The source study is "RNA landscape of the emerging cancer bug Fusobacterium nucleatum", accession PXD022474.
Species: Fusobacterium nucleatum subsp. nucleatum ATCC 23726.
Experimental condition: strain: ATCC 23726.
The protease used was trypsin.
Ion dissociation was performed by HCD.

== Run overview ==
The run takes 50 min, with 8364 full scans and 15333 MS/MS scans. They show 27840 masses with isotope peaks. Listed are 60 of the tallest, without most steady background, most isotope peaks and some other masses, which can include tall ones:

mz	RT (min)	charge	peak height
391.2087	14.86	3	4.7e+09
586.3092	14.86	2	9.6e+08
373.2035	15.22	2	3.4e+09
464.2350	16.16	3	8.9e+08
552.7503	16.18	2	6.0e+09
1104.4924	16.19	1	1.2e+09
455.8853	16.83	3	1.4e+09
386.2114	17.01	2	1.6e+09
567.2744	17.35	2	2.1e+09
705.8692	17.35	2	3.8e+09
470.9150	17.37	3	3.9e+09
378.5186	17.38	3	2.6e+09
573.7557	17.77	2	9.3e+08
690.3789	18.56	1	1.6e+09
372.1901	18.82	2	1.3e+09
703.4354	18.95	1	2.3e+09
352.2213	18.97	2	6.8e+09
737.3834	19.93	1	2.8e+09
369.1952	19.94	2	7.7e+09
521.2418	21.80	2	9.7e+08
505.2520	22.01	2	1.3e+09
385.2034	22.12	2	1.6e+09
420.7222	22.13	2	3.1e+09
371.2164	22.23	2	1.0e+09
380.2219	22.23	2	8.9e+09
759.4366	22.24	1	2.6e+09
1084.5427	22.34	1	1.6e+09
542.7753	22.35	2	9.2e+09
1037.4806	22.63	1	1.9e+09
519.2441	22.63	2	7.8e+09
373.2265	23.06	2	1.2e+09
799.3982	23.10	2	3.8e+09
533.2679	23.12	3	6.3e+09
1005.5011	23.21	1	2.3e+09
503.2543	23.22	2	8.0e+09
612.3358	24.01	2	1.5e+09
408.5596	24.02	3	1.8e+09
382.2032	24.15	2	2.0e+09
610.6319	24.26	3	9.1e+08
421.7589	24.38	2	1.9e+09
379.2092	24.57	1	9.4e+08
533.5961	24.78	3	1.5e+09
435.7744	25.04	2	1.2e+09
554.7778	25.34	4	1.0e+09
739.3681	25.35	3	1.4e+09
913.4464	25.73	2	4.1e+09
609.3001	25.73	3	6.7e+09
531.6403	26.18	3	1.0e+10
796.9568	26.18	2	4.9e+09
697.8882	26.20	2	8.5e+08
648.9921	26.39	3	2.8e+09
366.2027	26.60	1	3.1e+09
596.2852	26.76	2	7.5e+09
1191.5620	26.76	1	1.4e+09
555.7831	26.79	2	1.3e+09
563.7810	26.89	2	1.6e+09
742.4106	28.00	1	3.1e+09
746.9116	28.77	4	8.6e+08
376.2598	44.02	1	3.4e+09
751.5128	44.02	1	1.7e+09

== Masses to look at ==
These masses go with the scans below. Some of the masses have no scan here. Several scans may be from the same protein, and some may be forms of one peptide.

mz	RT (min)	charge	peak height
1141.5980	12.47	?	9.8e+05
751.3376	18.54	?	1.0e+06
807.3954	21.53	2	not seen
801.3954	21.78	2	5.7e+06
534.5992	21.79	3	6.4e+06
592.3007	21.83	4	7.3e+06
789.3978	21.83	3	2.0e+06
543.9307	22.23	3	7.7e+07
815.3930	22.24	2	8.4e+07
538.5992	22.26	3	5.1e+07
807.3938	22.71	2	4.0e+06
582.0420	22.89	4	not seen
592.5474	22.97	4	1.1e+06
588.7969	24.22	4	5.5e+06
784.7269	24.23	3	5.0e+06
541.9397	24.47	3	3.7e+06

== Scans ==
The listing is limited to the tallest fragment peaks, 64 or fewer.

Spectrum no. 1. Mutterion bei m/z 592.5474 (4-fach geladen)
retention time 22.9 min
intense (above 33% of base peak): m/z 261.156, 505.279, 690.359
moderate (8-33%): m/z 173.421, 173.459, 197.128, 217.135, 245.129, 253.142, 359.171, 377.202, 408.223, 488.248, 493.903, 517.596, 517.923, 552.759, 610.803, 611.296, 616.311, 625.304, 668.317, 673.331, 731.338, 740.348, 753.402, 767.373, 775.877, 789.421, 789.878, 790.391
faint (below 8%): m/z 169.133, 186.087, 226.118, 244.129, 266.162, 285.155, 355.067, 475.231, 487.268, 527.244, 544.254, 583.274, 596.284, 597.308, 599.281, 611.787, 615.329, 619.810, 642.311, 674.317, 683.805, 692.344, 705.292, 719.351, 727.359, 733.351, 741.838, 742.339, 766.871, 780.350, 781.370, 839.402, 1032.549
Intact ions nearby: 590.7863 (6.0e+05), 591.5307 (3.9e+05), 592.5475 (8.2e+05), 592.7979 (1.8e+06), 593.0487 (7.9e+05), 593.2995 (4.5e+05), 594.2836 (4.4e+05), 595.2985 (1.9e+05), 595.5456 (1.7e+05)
Peak assignments: 261.16 y2 +NK; 408.22 y3 +F; 505.28 y4 +P; 253.14 y4^2; 690.36 y6 +GQ; 789.42 y7 +V; 1032.55 y10 +SGV; 642.31 b5; 611.30 b10^2; 668.32 b11^2 +N; 740.35 b13^2 +SG; 493.90 b13^3; 789.88 b14^2 +V; 839.40 b15^2 +V; 244.13 y2-17; 487.27 y4-18; 488.25 y4-17; 616.31 y5-17; 673.33 y6-17; 790.39 y15-18^2; 359.17 b3-18; 731.34 b13-18^2; 781.37 b14-17^2; 186.09 internal GQ; 217.14 internal PF-28; 226.12 internal QP; 245.13 internal PF; 266.16 internal HK; 285.16 internal VGQ
Leading candidate: (carb)-LGYQHKWAGHNSGVVGQPFNK
Reliability: less likely, 35%
Source protein: Major outer membrane protein (HMPREF0397_1003, D5RCR8), if the peptide is right

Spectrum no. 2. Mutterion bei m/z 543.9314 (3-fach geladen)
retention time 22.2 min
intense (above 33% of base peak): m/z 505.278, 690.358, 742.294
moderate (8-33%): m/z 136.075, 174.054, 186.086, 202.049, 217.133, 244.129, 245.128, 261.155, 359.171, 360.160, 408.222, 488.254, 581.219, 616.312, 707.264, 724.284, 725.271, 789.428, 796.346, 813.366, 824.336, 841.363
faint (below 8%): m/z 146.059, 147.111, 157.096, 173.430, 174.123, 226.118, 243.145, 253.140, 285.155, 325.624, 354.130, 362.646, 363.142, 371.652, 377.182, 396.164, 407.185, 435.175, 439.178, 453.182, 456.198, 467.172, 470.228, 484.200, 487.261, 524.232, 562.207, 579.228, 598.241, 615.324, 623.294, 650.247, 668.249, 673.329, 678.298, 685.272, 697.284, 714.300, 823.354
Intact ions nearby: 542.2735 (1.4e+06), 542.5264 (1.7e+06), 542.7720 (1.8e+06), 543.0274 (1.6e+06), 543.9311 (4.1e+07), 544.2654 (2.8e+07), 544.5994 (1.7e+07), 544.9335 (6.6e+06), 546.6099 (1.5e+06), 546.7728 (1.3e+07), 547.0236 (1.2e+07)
Peak assignments: 147.11 y1 +K; 261.16 y2 +N; 408.22 y3 +F; 505.28 y4 +P; 253.14 y4^2; 690.36 y6 +GQ; 789.43 y7 +V; 484.20 b4; 598.24 b5 +N; 685.27 b6 +S; 742.29 b7 +G; 371.65 b7^2; 841.36 b8 +V; 243.15 y2-18; 244.13 y2-17; 488.25 y4-17; 616.31 y5-17; 673.33 y6-17; 581.22 b5-17; 668.25 b6-17; 724.28 b7-18; 725.27 b7-17; 362.65 b7-18^2; 363.14 b7-17^2; 823.35 b8-18; 824.34 b8-17; 456.20 a4; 714.30 a7; 813.37 a8; 157.10 internal GV; 186.09 internal GQ; 217.13 internal PF-28; 226.12 internal QP; 245.13 internal PF; 285.16 internal VGQ; 359.17 internal PFN; 396.16 internal GHNS
Leading candidate: W(diox)AGHNSGVVGQPFNK
Reliability: highly likely, 90%
Source protein: Major outer membrane protein (HMPREF0397_1003, D5RCR8)

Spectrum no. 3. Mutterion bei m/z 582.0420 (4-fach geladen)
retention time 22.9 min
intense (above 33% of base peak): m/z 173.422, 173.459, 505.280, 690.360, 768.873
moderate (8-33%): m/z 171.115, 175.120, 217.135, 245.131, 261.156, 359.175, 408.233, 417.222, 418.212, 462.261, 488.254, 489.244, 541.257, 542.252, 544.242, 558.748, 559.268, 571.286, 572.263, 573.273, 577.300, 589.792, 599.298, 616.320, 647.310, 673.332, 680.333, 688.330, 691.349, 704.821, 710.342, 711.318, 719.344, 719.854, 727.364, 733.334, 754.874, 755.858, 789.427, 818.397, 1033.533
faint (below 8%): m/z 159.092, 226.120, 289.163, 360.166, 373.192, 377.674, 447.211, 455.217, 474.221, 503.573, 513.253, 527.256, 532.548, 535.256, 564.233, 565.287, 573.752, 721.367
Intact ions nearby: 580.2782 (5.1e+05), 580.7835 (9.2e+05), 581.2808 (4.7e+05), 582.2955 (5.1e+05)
Relative to scan 2, the neutral mass is about 695.37 Da heavier. The peaks in common include scan 2's y2, y4, y6 and y7. Shifted by that mass, divided by the ion's charge: that scan's b7^2 to 719.34 (b13^2 here).
Peak assignments: 261.16 y2 +NK; 505.28 y4 +PF; 690.36 y6 +GQ; 789.43 y7 +V; 171.12 b2 +LG; 599.30 b5 +YQH; 589.79 b10^2; 647.31 b11^2 +N(deam); 719.34 b13^2 +SG; 768.87 b14^2 +V; 818.40 b15^2 +V; 488.25 y4-17; 616.32 y5-17; 673.33 y6-17; 565.29 y11-18^2; 710.34 b13-18^2; 217.14 internal PF-28; 226.12 internal QP; 245.13 internal PF; 359.18 internal PFN; 159.09 imm. W
Leading candidate: LGYQHKWAGHN(deam)SGVVGQPFNK
Reliability: more likely than not, 75%
Source protein: Major outer membrane protein (HMPREF0397_1003, D5RCR8), if the peptide is right

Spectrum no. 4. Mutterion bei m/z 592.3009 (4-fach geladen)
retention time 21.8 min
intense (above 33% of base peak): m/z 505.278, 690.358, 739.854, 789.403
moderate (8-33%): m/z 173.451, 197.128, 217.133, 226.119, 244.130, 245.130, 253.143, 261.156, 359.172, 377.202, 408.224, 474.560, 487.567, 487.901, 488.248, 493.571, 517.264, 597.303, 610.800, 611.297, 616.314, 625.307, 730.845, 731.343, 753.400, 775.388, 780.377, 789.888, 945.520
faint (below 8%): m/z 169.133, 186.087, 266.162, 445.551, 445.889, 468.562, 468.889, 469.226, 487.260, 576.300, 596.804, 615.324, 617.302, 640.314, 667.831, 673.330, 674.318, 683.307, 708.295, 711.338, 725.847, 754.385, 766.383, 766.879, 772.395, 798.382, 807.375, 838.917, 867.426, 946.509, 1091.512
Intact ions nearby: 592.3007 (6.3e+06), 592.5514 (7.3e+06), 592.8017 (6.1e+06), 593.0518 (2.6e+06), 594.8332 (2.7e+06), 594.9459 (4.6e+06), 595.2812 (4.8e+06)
Peak assignments: 261.16 y2 +NK; 408.22 y3 +F; 505.28 y4 +P; 253.14 y4^2; 690.36 y6 +GQ; 945.52 y9 +GVV; 610.80 b10^2; 667.83 b11^2 +N; 445.55 b11^3; 711.34 b12^2 +S; 474.56 b12^3; 739.85 b13^2 +G; 493.57 b13^3; 838.92 b15^2 +VV; 867.43 b16^2 +G; 244.13 y2-17; 488.25 y4-17; 616.31 y5-17; 673.33 y6-17; 772.40 y7-17; 730.85 b13-18^2; 731.34 b13-17^2; 780.38 b14-18^2; 789.40 precursor^3; 186.09 internal GQ; 217.13 internal PF-28; 226.12 internal QP; 245.13 internal PF; 266.16 internal HK; 359.17 internal PFN; 445.89 b11^3+i; 611.30 b10^2+i
Leading candidate: (ac)-LGYQHKWAGHNSGVVGQPFNK
Reliability: about even, 40%
Source protein: Major outer membrane protein (HMPREF0397_1003, D5RCR8), if the peptide is right

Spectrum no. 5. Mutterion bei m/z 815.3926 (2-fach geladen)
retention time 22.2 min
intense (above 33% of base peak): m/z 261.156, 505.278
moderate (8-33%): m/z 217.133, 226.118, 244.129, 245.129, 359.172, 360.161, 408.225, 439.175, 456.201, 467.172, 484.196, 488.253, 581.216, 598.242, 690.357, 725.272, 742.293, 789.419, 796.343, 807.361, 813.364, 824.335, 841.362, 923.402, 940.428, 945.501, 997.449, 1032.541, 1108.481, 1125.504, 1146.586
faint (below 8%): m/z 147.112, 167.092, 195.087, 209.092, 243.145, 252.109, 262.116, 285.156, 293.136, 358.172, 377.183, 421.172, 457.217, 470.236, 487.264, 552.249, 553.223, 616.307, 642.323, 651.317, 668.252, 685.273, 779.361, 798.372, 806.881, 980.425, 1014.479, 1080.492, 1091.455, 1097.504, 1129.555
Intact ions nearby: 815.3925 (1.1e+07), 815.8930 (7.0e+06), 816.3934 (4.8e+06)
The same neutral mass as scan 2, in a different charge state and at about the same time. Shared peaks include that scan's b7, b8, y1, y2, y3, y4, y6 and y7.
Peak assignments: 147.11 y1 +K; 261.16 y2 +N; 408.23 y3 +F; 505.28 y4 +P; 690.36 y6 +GQ; 789.42 y7 +V; 945.50 y9 +GV; 1032.54 y10 +S; 1146.59 y11 +N; 642.32 y12^2 +H; 484.20 b4; 598.24 b5 +N; 685.27 b6 +S; 742.29 b7 +G; 841.36 b8 +V; 940.43 b9 +V; 997.45 b10 +G; 1125.50 b11 +Q; 243.15 y2-18; 244.13 y2-17; 487.26 y4-18; 488.25 y4-17; 616.31 y5-17; 1129.56 y11-17; 581.22 b5-17; 668.25 b6-17; 725.27 b7-17; 824.34 b8-17; 923.40 b9-17; 980.43 b10-17; 1108.48 b11-17; 262.12 a2; 456.20 a4; 813.36 a8; 806.88 precursor-17^2; 167.09 internal GH-28; 195.09 internal GH; 217.13 internal PF-28; 226.12 internal QP; 245.13 internal PF; 252.11 internal HN; 285.16 internal VGQ; 358.17 internal NSGV; 359.17 internal PFN
Leading candidate: W(diox)AGHNSGVVGQPFNK
Reliability: highly likely, 85%
Source protein: Major outer membrane protein (HMPREF0397_1003, D5RCR8)

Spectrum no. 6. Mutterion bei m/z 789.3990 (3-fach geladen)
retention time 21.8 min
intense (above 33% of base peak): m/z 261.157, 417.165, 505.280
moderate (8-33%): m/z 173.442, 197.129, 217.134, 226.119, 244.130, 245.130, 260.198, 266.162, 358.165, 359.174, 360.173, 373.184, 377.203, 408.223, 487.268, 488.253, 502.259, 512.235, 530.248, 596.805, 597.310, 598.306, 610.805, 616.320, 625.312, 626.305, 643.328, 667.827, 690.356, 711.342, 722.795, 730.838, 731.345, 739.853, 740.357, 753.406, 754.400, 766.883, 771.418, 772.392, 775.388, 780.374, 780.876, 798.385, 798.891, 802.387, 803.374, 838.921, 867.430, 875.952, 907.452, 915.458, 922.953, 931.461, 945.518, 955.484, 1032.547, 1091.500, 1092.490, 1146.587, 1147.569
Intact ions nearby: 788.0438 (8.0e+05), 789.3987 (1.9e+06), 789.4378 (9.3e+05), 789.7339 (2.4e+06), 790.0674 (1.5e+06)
Compared with scan 2, this peptide measures about 736.40 Da heavier. Shared peaks include that scan's y2, y3, y4 and y6. Moved by the same mass, divided by the ion's charge: that scan's b7^2 to 739.85 (b13^2 here).
Peak assignments: 261.16 y2 +NK; 408.22 y3 +F; 505.28 y4 +P; 690.36 y6 +GQ; 945.52 y9 +GVV; 1032.55 y10 +S; 1146.59 y11 +N; 955.48 b7; 610.81 b10^2 +AGH; 667.83 b11^2 +N; 711.34 b12^2 +S; 739.85 b13^2 +G; 838.92 b15^2 +VV; 867.43 b16^2 +G; 931.46 b17^2 +Q; 244.13 y2-17; 487.27 y4-18; 488.25 y4-17; 616.32 y5-17; 772.39 y7-17; 730.84 b13-18^2; 731.35 b13-17^2; 780.37 b14-18^2; 780.88 b14-17^2; 922.95 b17-17^2; 217.13 internal PF-28; 226.12 internal QP; 245.13 internal PF; 266.16 internal HK; 359.17 internal PFN; 740.36 b13^2+i
Leading candidate: (ac)-LGYQHKWAGHNSGVVGQPFNK
Reliability: highly likely, 90%
Source protein: Major outer membrane protein (HMPREF0397_1003, D5RCR8)

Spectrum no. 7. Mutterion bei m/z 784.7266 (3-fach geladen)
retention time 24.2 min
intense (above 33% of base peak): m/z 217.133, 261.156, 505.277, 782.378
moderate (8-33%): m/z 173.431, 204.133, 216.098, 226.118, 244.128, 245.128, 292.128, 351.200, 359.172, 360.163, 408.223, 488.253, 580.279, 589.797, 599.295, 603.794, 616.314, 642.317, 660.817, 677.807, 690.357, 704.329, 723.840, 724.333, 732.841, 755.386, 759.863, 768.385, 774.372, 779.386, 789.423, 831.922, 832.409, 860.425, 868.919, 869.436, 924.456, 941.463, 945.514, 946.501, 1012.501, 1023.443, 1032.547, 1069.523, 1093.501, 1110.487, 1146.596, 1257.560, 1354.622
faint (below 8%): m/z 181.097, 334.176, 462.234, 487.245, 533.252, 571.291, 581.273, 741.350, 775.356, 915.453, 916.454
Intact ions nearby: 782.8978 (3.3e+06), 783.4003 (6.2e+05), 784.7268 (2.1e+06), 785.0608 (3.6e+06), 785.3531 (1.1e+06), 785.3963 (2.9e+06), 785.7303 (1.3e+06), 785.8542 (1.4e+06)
Compared with scan 6, this peptide measures about 14.02 Da lighter. The peaks in common include scan 6's y2, y3, y4, y6, y9, y10 and y11. Moved by the same mass, divided by the ion's charge: scan 6's b7 to 941.46, b10^2 to 603.79, b11^2 to 660.82, b12^2 to 704.33, b13^2 to 732.84.
Peak assignments: 261.16 y2 +NK; 408.22 y3 +F; 505.28 y4 +P; 690.36 y6 +GQ; 789.42 y7 +V; 945.51 y9 +GV; 1032.55 y10 +S; 1146.60 y11 +N; 334.18 b3 +LGY; 462.23 b4 +Q; 599.30 b5 +H; 755.39 b6 +K(fo); 941.46 b7 +W; 1012.50 b8 +A; 1069.52 b9 +G; 603.79 b10^2 +H; 660.82 b11^2 +N; 704.33 b12^2 +S; 732.84 b13^2 +G; 782.38 b14^2 +V; 831.92 b15^2 +V; 860.43 b16^2 +G; 924.46 b17^2 +Q; 244.13 y2-17; 488.25 y4-17; 616.31 y5-17; 868.92 y16-17^2; 723.84 b13-18^2; 724.33 b13-17^2; 915.45 b17-18^2; 217.13 internal PF-28; 226.12 internal QP; 245.13 internal PF; 292.13 internal YQ; 359.17 internal PFN
Leading candidate: LGYQHK(fo)WAGHNSGVVGQPFNK
Reliability: highly likely, 90%
Source protein: Major outer membrane protein (HMPREF0397_1003, D5RCR8)

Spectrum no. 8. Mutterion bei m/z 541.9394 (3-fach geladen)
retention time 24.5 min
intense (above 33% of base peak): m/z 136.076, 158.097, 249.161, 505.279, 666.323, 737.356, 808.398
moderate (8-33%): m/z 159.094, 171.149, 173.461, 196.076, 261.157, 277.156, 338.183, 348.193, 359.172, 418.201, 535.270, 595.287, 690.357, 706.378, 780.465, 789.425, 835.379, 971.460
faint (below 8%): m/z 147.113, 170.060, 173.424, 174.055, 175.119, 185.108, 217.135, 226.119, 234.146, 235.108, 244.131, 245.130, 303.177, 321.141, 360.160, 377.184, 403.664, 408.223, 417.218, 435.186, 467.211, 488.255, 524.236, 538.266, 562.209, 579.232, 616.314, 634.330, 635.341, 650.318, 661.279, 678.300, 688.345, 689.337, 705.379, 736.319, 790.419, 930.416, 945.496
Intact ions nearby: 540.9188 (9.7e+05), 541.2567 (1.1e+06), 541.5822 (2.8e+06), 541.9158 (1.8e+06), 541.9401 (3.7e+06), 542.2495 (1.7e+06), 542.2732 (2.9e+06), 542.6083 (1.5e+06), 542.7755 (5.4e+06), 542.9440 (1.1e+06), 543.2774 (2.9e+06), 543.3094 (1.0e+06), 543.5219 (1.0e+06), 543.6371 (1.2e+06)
Relative to scan 5, this peptide measures about 5.97 Da lighter. The peaks in common include scan 5's y1, y2, y3, y4, y6 and y7. Moved by the same mass: scan 5's b7 to 736.32, b8 to 835.38.
Peak assignments: 147.11 y1 +K; 261.16 y2 +N; 408.22 y3 +F; 505.28 y4 +P; 690.36 y6 +GQ; 789.43 y7 +V; 736.32 b7; 835.38 b8 +V; 418.20 b8^2; 244.13 y2-17; 488.26 y4-17; 616.31 y5-17; 661.28 b6-18; 185.11 a1; 359.17 internal PFN; 159.09 imm. W
Leading candidate: (+26)-WAGHNSGVVGQPFNK
Reliability: more likely than not, 80%
Source protein: Major outer membrane protein (HMPREF0397_1003, D5RCR8), if the peptide is right

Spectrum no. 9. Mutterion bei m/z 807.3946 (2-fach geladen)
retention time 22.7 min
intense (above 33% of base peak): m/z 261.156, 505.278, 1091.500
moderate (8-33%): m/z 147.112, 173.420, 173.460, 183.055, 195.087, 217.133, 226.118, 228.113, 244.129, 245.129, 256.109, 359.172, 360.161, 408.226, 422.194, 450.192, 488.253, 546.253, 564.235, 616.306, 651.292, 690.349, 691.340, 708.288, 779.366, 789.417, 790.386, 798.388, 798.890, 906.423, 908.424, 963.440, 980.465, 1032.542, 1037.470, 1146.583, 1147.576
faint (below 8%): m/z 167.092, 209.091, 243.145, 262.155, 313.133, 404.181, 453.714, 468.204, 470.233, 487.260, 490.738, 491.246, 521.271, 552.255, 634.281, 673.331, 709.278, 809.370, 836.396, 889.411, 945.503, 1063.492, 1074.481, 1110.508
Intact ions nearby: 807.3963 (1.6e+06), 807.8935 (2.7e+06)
Against scan 5, this peptide measures about 16.00 Da lighter. Recurring here: that scan's y2, y3, y4, y6, y7, y9, y10 and y11. Shifted by that mass: scan 5's b4 to 468.20.
Peak assignments: 147.11 y1 +K; 261.16 y2 +N; 408.23 y3 +F; 505.28 y4 +P; 690.35 y6 +GQ; 789.42 y7 +V; 945.50 y9 +GV; 1032.54 y10 +S; 1146.58 y11 +N; 468.20 b4; 243.15 y2-18; 244.13 y2-17; 487.26 y4-18; 488.25 y4-17; 616.31 y5-17; 673.33 y6-17; 256.11 b2-18; 313.13 b3-18; 450.19 b4-18; 564.24 b5-18; 708.29 b7-18; 709.28 b7-17; 404.18 b8-18^2; 906.42 b9-18; 453.71 b9-18^2; 963.44 b10-18; 1091.50 b11-18; 546.25 b11-18^2; 798.39 precursor-18^2; 798.89 precursor-17^2; 167.09 internal GH-28; 195.09 internal GH; 217.13 internal PF-28; 226.12 internal QP; 245.13 internal PF; 359.17 internal PFN; 1147.58 y11+i
Leading candidate: W(ox)AGHNSGVVGQPFNK
Reliability: more likely than not, 65%
Alternative assignments: WAGH(ox)NSGVVGQPFNK (less likely, 5%)
Source protein: Major outer membrane protein (HMPREF0397_1003, D5RCR8), if the peptide is right

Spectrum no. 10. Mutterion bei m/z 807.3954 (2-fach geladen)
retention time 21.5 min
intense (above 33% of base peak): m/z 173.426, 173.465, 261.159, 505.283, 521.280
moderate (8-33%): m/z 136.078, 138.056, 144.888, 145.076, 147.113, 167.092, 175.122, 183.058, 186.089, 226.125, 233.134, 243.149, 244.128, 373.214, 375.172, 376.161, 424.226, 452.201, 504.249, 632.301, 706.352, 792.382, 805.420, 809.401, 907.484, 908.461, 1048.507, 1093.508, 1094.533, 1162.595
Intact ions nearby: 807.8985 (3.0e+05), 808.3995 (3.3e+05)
Peak assignments: 147.11 y1 +K; 261.16 y2 +N; 521.28 y4 +P(ox)F; 706.35 y6 +GQ; 805.42 y7 +V; 1162.60 y11; 452.20 b4; 1093.51 b11; 244.13 y2-17; 504.25 y4-17; 632.30 y5-17
Leading candidate: WAGHNSGVVGQP(ox)FNK
Reliability: about even, 40%
Source protein: Major outer membrane protein (HMPREF0397_1003, D5RCR8), if the peptide is right

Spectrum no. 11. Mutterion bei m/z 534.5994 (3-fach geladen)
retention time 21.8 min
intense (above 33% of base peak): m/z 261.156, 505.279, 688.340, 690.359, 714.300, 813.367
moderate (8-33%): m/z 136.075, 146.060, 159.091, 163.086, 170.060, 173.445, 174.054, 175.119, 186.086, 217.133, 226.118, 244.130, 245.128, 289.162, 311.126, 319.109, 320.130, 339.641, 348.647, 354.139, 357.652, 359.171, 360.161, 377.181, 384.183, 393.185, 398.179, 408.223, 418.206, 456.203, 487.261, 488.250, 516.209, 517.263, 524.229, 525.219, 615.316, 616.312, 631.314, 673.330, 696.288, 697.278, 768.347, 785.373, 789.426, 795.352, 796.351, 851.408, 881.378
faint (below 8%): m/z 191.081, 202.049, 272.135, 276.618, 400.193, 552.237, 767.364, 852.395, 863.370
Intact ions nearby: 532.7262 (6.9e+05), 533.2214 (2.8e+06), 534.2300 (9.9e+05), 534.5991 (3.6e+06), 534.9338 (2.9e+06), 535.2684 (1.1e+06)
Relative to scan 5, this peptide measures about 27.99 Da lighter. The peaks in common include scan 5's y2, y3, y4, y6 and y7. Shifted by that mass: scan 5's b4 to 456.20, b7 to 714.30, b8 to 813.37.
Peak assignments: 261.16 y2 +NK; 408.22 y3 +F; 505.28 y4 +P; 690.36 y6 +GQ; 789.43 y7 +V; 456.20 b4; 714.30 b7 +NSG; 357.65 b7^2; 813.37 b8 +V; 244.13 y2-17; 488.25 y4-17; 616.31 y5-17; 673.33 y6-17; 552.24 b5-18; 276.62 b5-18^2; 696.29 b7-18; 697.28 b7-17; 348.65 b7-18^2; 795.35 b8-18; 796.35 b8-17; 398.18 b8-18^2; 163.09 a1; 785.37 a8; 186.09 internal GQ; 217.13 internal PF-28; 226.12 internal QP; 245.13 internal PF; 359.17 internal PFN; 159.09 imm. W
Leading candidate: W(kyn)AGHNSGVVGQPFNK
Reliability: highly likely, 85%
Source protein: Major outer membrane protein (HMPREF0397_1003, D5RCR8)

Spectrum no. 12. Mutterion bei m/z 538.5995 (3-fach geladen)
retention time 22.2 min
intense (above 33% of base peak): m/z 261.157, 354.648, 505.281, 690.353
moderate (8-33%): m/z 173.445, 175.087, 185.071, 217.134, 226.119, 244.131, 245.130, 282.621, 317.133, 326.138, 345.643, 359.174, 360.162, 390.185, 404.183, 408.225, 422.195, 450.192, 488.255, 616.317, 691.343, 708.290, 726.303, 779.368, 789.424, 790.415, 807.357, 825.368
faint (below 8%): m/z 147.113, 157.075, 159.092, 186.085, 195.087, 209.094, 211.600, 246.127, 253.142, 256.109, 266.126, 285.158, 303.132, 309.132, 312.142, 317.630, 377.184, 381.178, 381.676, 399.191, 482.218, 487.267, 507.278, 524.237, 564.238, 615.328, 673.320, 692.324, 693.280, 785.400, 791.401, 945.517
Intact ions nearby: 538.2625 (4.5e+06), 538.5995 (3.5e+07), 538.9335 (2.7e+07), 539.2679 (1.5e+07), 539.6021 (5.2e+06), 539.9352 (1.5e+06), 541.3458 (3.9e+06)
Against scan 11, this peptide measures about 12.00 Da heavier. The peaks in common include that scan's y2, y3, y4, y6 and y7. Shifted by that mass: scan 11's b7 to 726.30, b8 to 825.37.
Peak assignments: 147.11 y1 +K; 261.16 y2 +N; 408.23 y3 +F; 505.28 y4 +P; 253.14 y4^2; 690.35 y6 +GQ; 789.42 y7 +V; 945.52 y9 +GV; 726.30 b7; 825.37 b8 +V; 244.13 y2-17; 487.27 y4-18; 488.26 y4-17; 616.32 y5-17; 256.11 b2-18; 450.19 b4-18; 564.24 b5-18; 282.62 b5-18^2; 326.14 b6-18^2; 708.29 b7-18; 354.65 b7-18^2; 807.36 b8-18; 404.18 b8-18^2; 482.22 b10-18^2; 175.09 a1; 246.13 a2; 195.09 internal GH; 217.13 internal PF-28; 226.12 internal QP; 245.13 internal PF; 266.13 internal AGH; 285.16 internal VGQ; 309.13 internal GHN; 359.17 internal PFN; 159.09 imm. W
Leading candidate: W(ox)AGHNSGVVGQPFNK
Reliability: more likely than not, 65%
Source protein: Major outer membrane protein (HMPREF0397_1003, D5RCR8), if the peptide is right

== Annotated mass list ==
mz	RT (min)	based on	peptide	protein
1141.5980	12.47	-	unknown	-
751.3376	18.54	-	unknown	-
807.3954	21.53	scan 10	WAGHNSGVVGQP(ox)FNK (only a guess)	Major outer membrane protein (D5RCR8), if the peptide is right
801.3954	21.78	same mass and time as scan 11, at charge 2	W(kyn)AGHNSGVVGQPFNK	Major outer membrane protein (D5RCR8)
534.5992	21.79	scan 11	W(kyn)AGHNSGVVGQPFNK	Major outer membrane protein (D5RCR8)
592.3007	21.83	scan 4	(ac)-LGYQHKWAGHNSGVVGQPFNK (only a guess)	Major outer membrane protein (D5RCR8), if the peptide is right
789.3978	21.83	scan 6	(ac)-LGYQHKWAGHNSGVVGQPFNK	Major outer membrane protein (D5RCR8)
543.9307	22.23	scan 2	W(diox)AGHNSGVVGQPFNK	Major outer membrane protein (D5RCR8)
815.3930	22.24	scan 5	W(diox)AGHNSGVVGQPFNK	Major outer membrane protein (D5RCR8)
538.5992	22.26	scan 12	W(ox)AGHNSGVVGQPFNK (uncertain)	Major outer membrane protein (D5RCR8), if the peptide is right
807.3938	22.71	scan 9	W(ox)AGHNSGVVGQPFNK (uncertain)	Major outer membrane protein (D5RCR8), if the peptide is right
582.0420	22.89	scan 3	LGYQHKWAGHN(deam)SGVVGQPFNK (uncertain)	Major outer membrane protein (D5RCR8), if the peptide is right
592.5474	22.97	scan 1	(carb)-LGYQHKWAGHNSGVVGQPFNK (only a guess)	Major outer membrane protein (D5RCR8), if the peptide is right
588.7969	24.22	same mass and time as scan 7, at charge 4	LGYQHK(fo)WAGHNSGVVGQPFNK	Major outer membrane protein (D5RCR8)
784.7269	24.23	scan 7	LGYQHK(fo)WAGHNSGVVGQPFNK	Major outer membrane protein (D5RCR8)
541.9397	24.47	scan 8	(+26)-WAGHNSGVVGQPFNK (uncertain)	Major outer membrane protein (D5RCR8), if the peptide is right

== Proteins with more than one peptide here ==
- Scans 2, 5, 6, 7 and 11: 2 peptides of Major outer membrane protein (HMPREF0397_1003, D5RCR8). These scans cover residues 194-214 of its 368 residues. Scans 1, 3, 4, 8, 9, 10 and 12 may belong here too.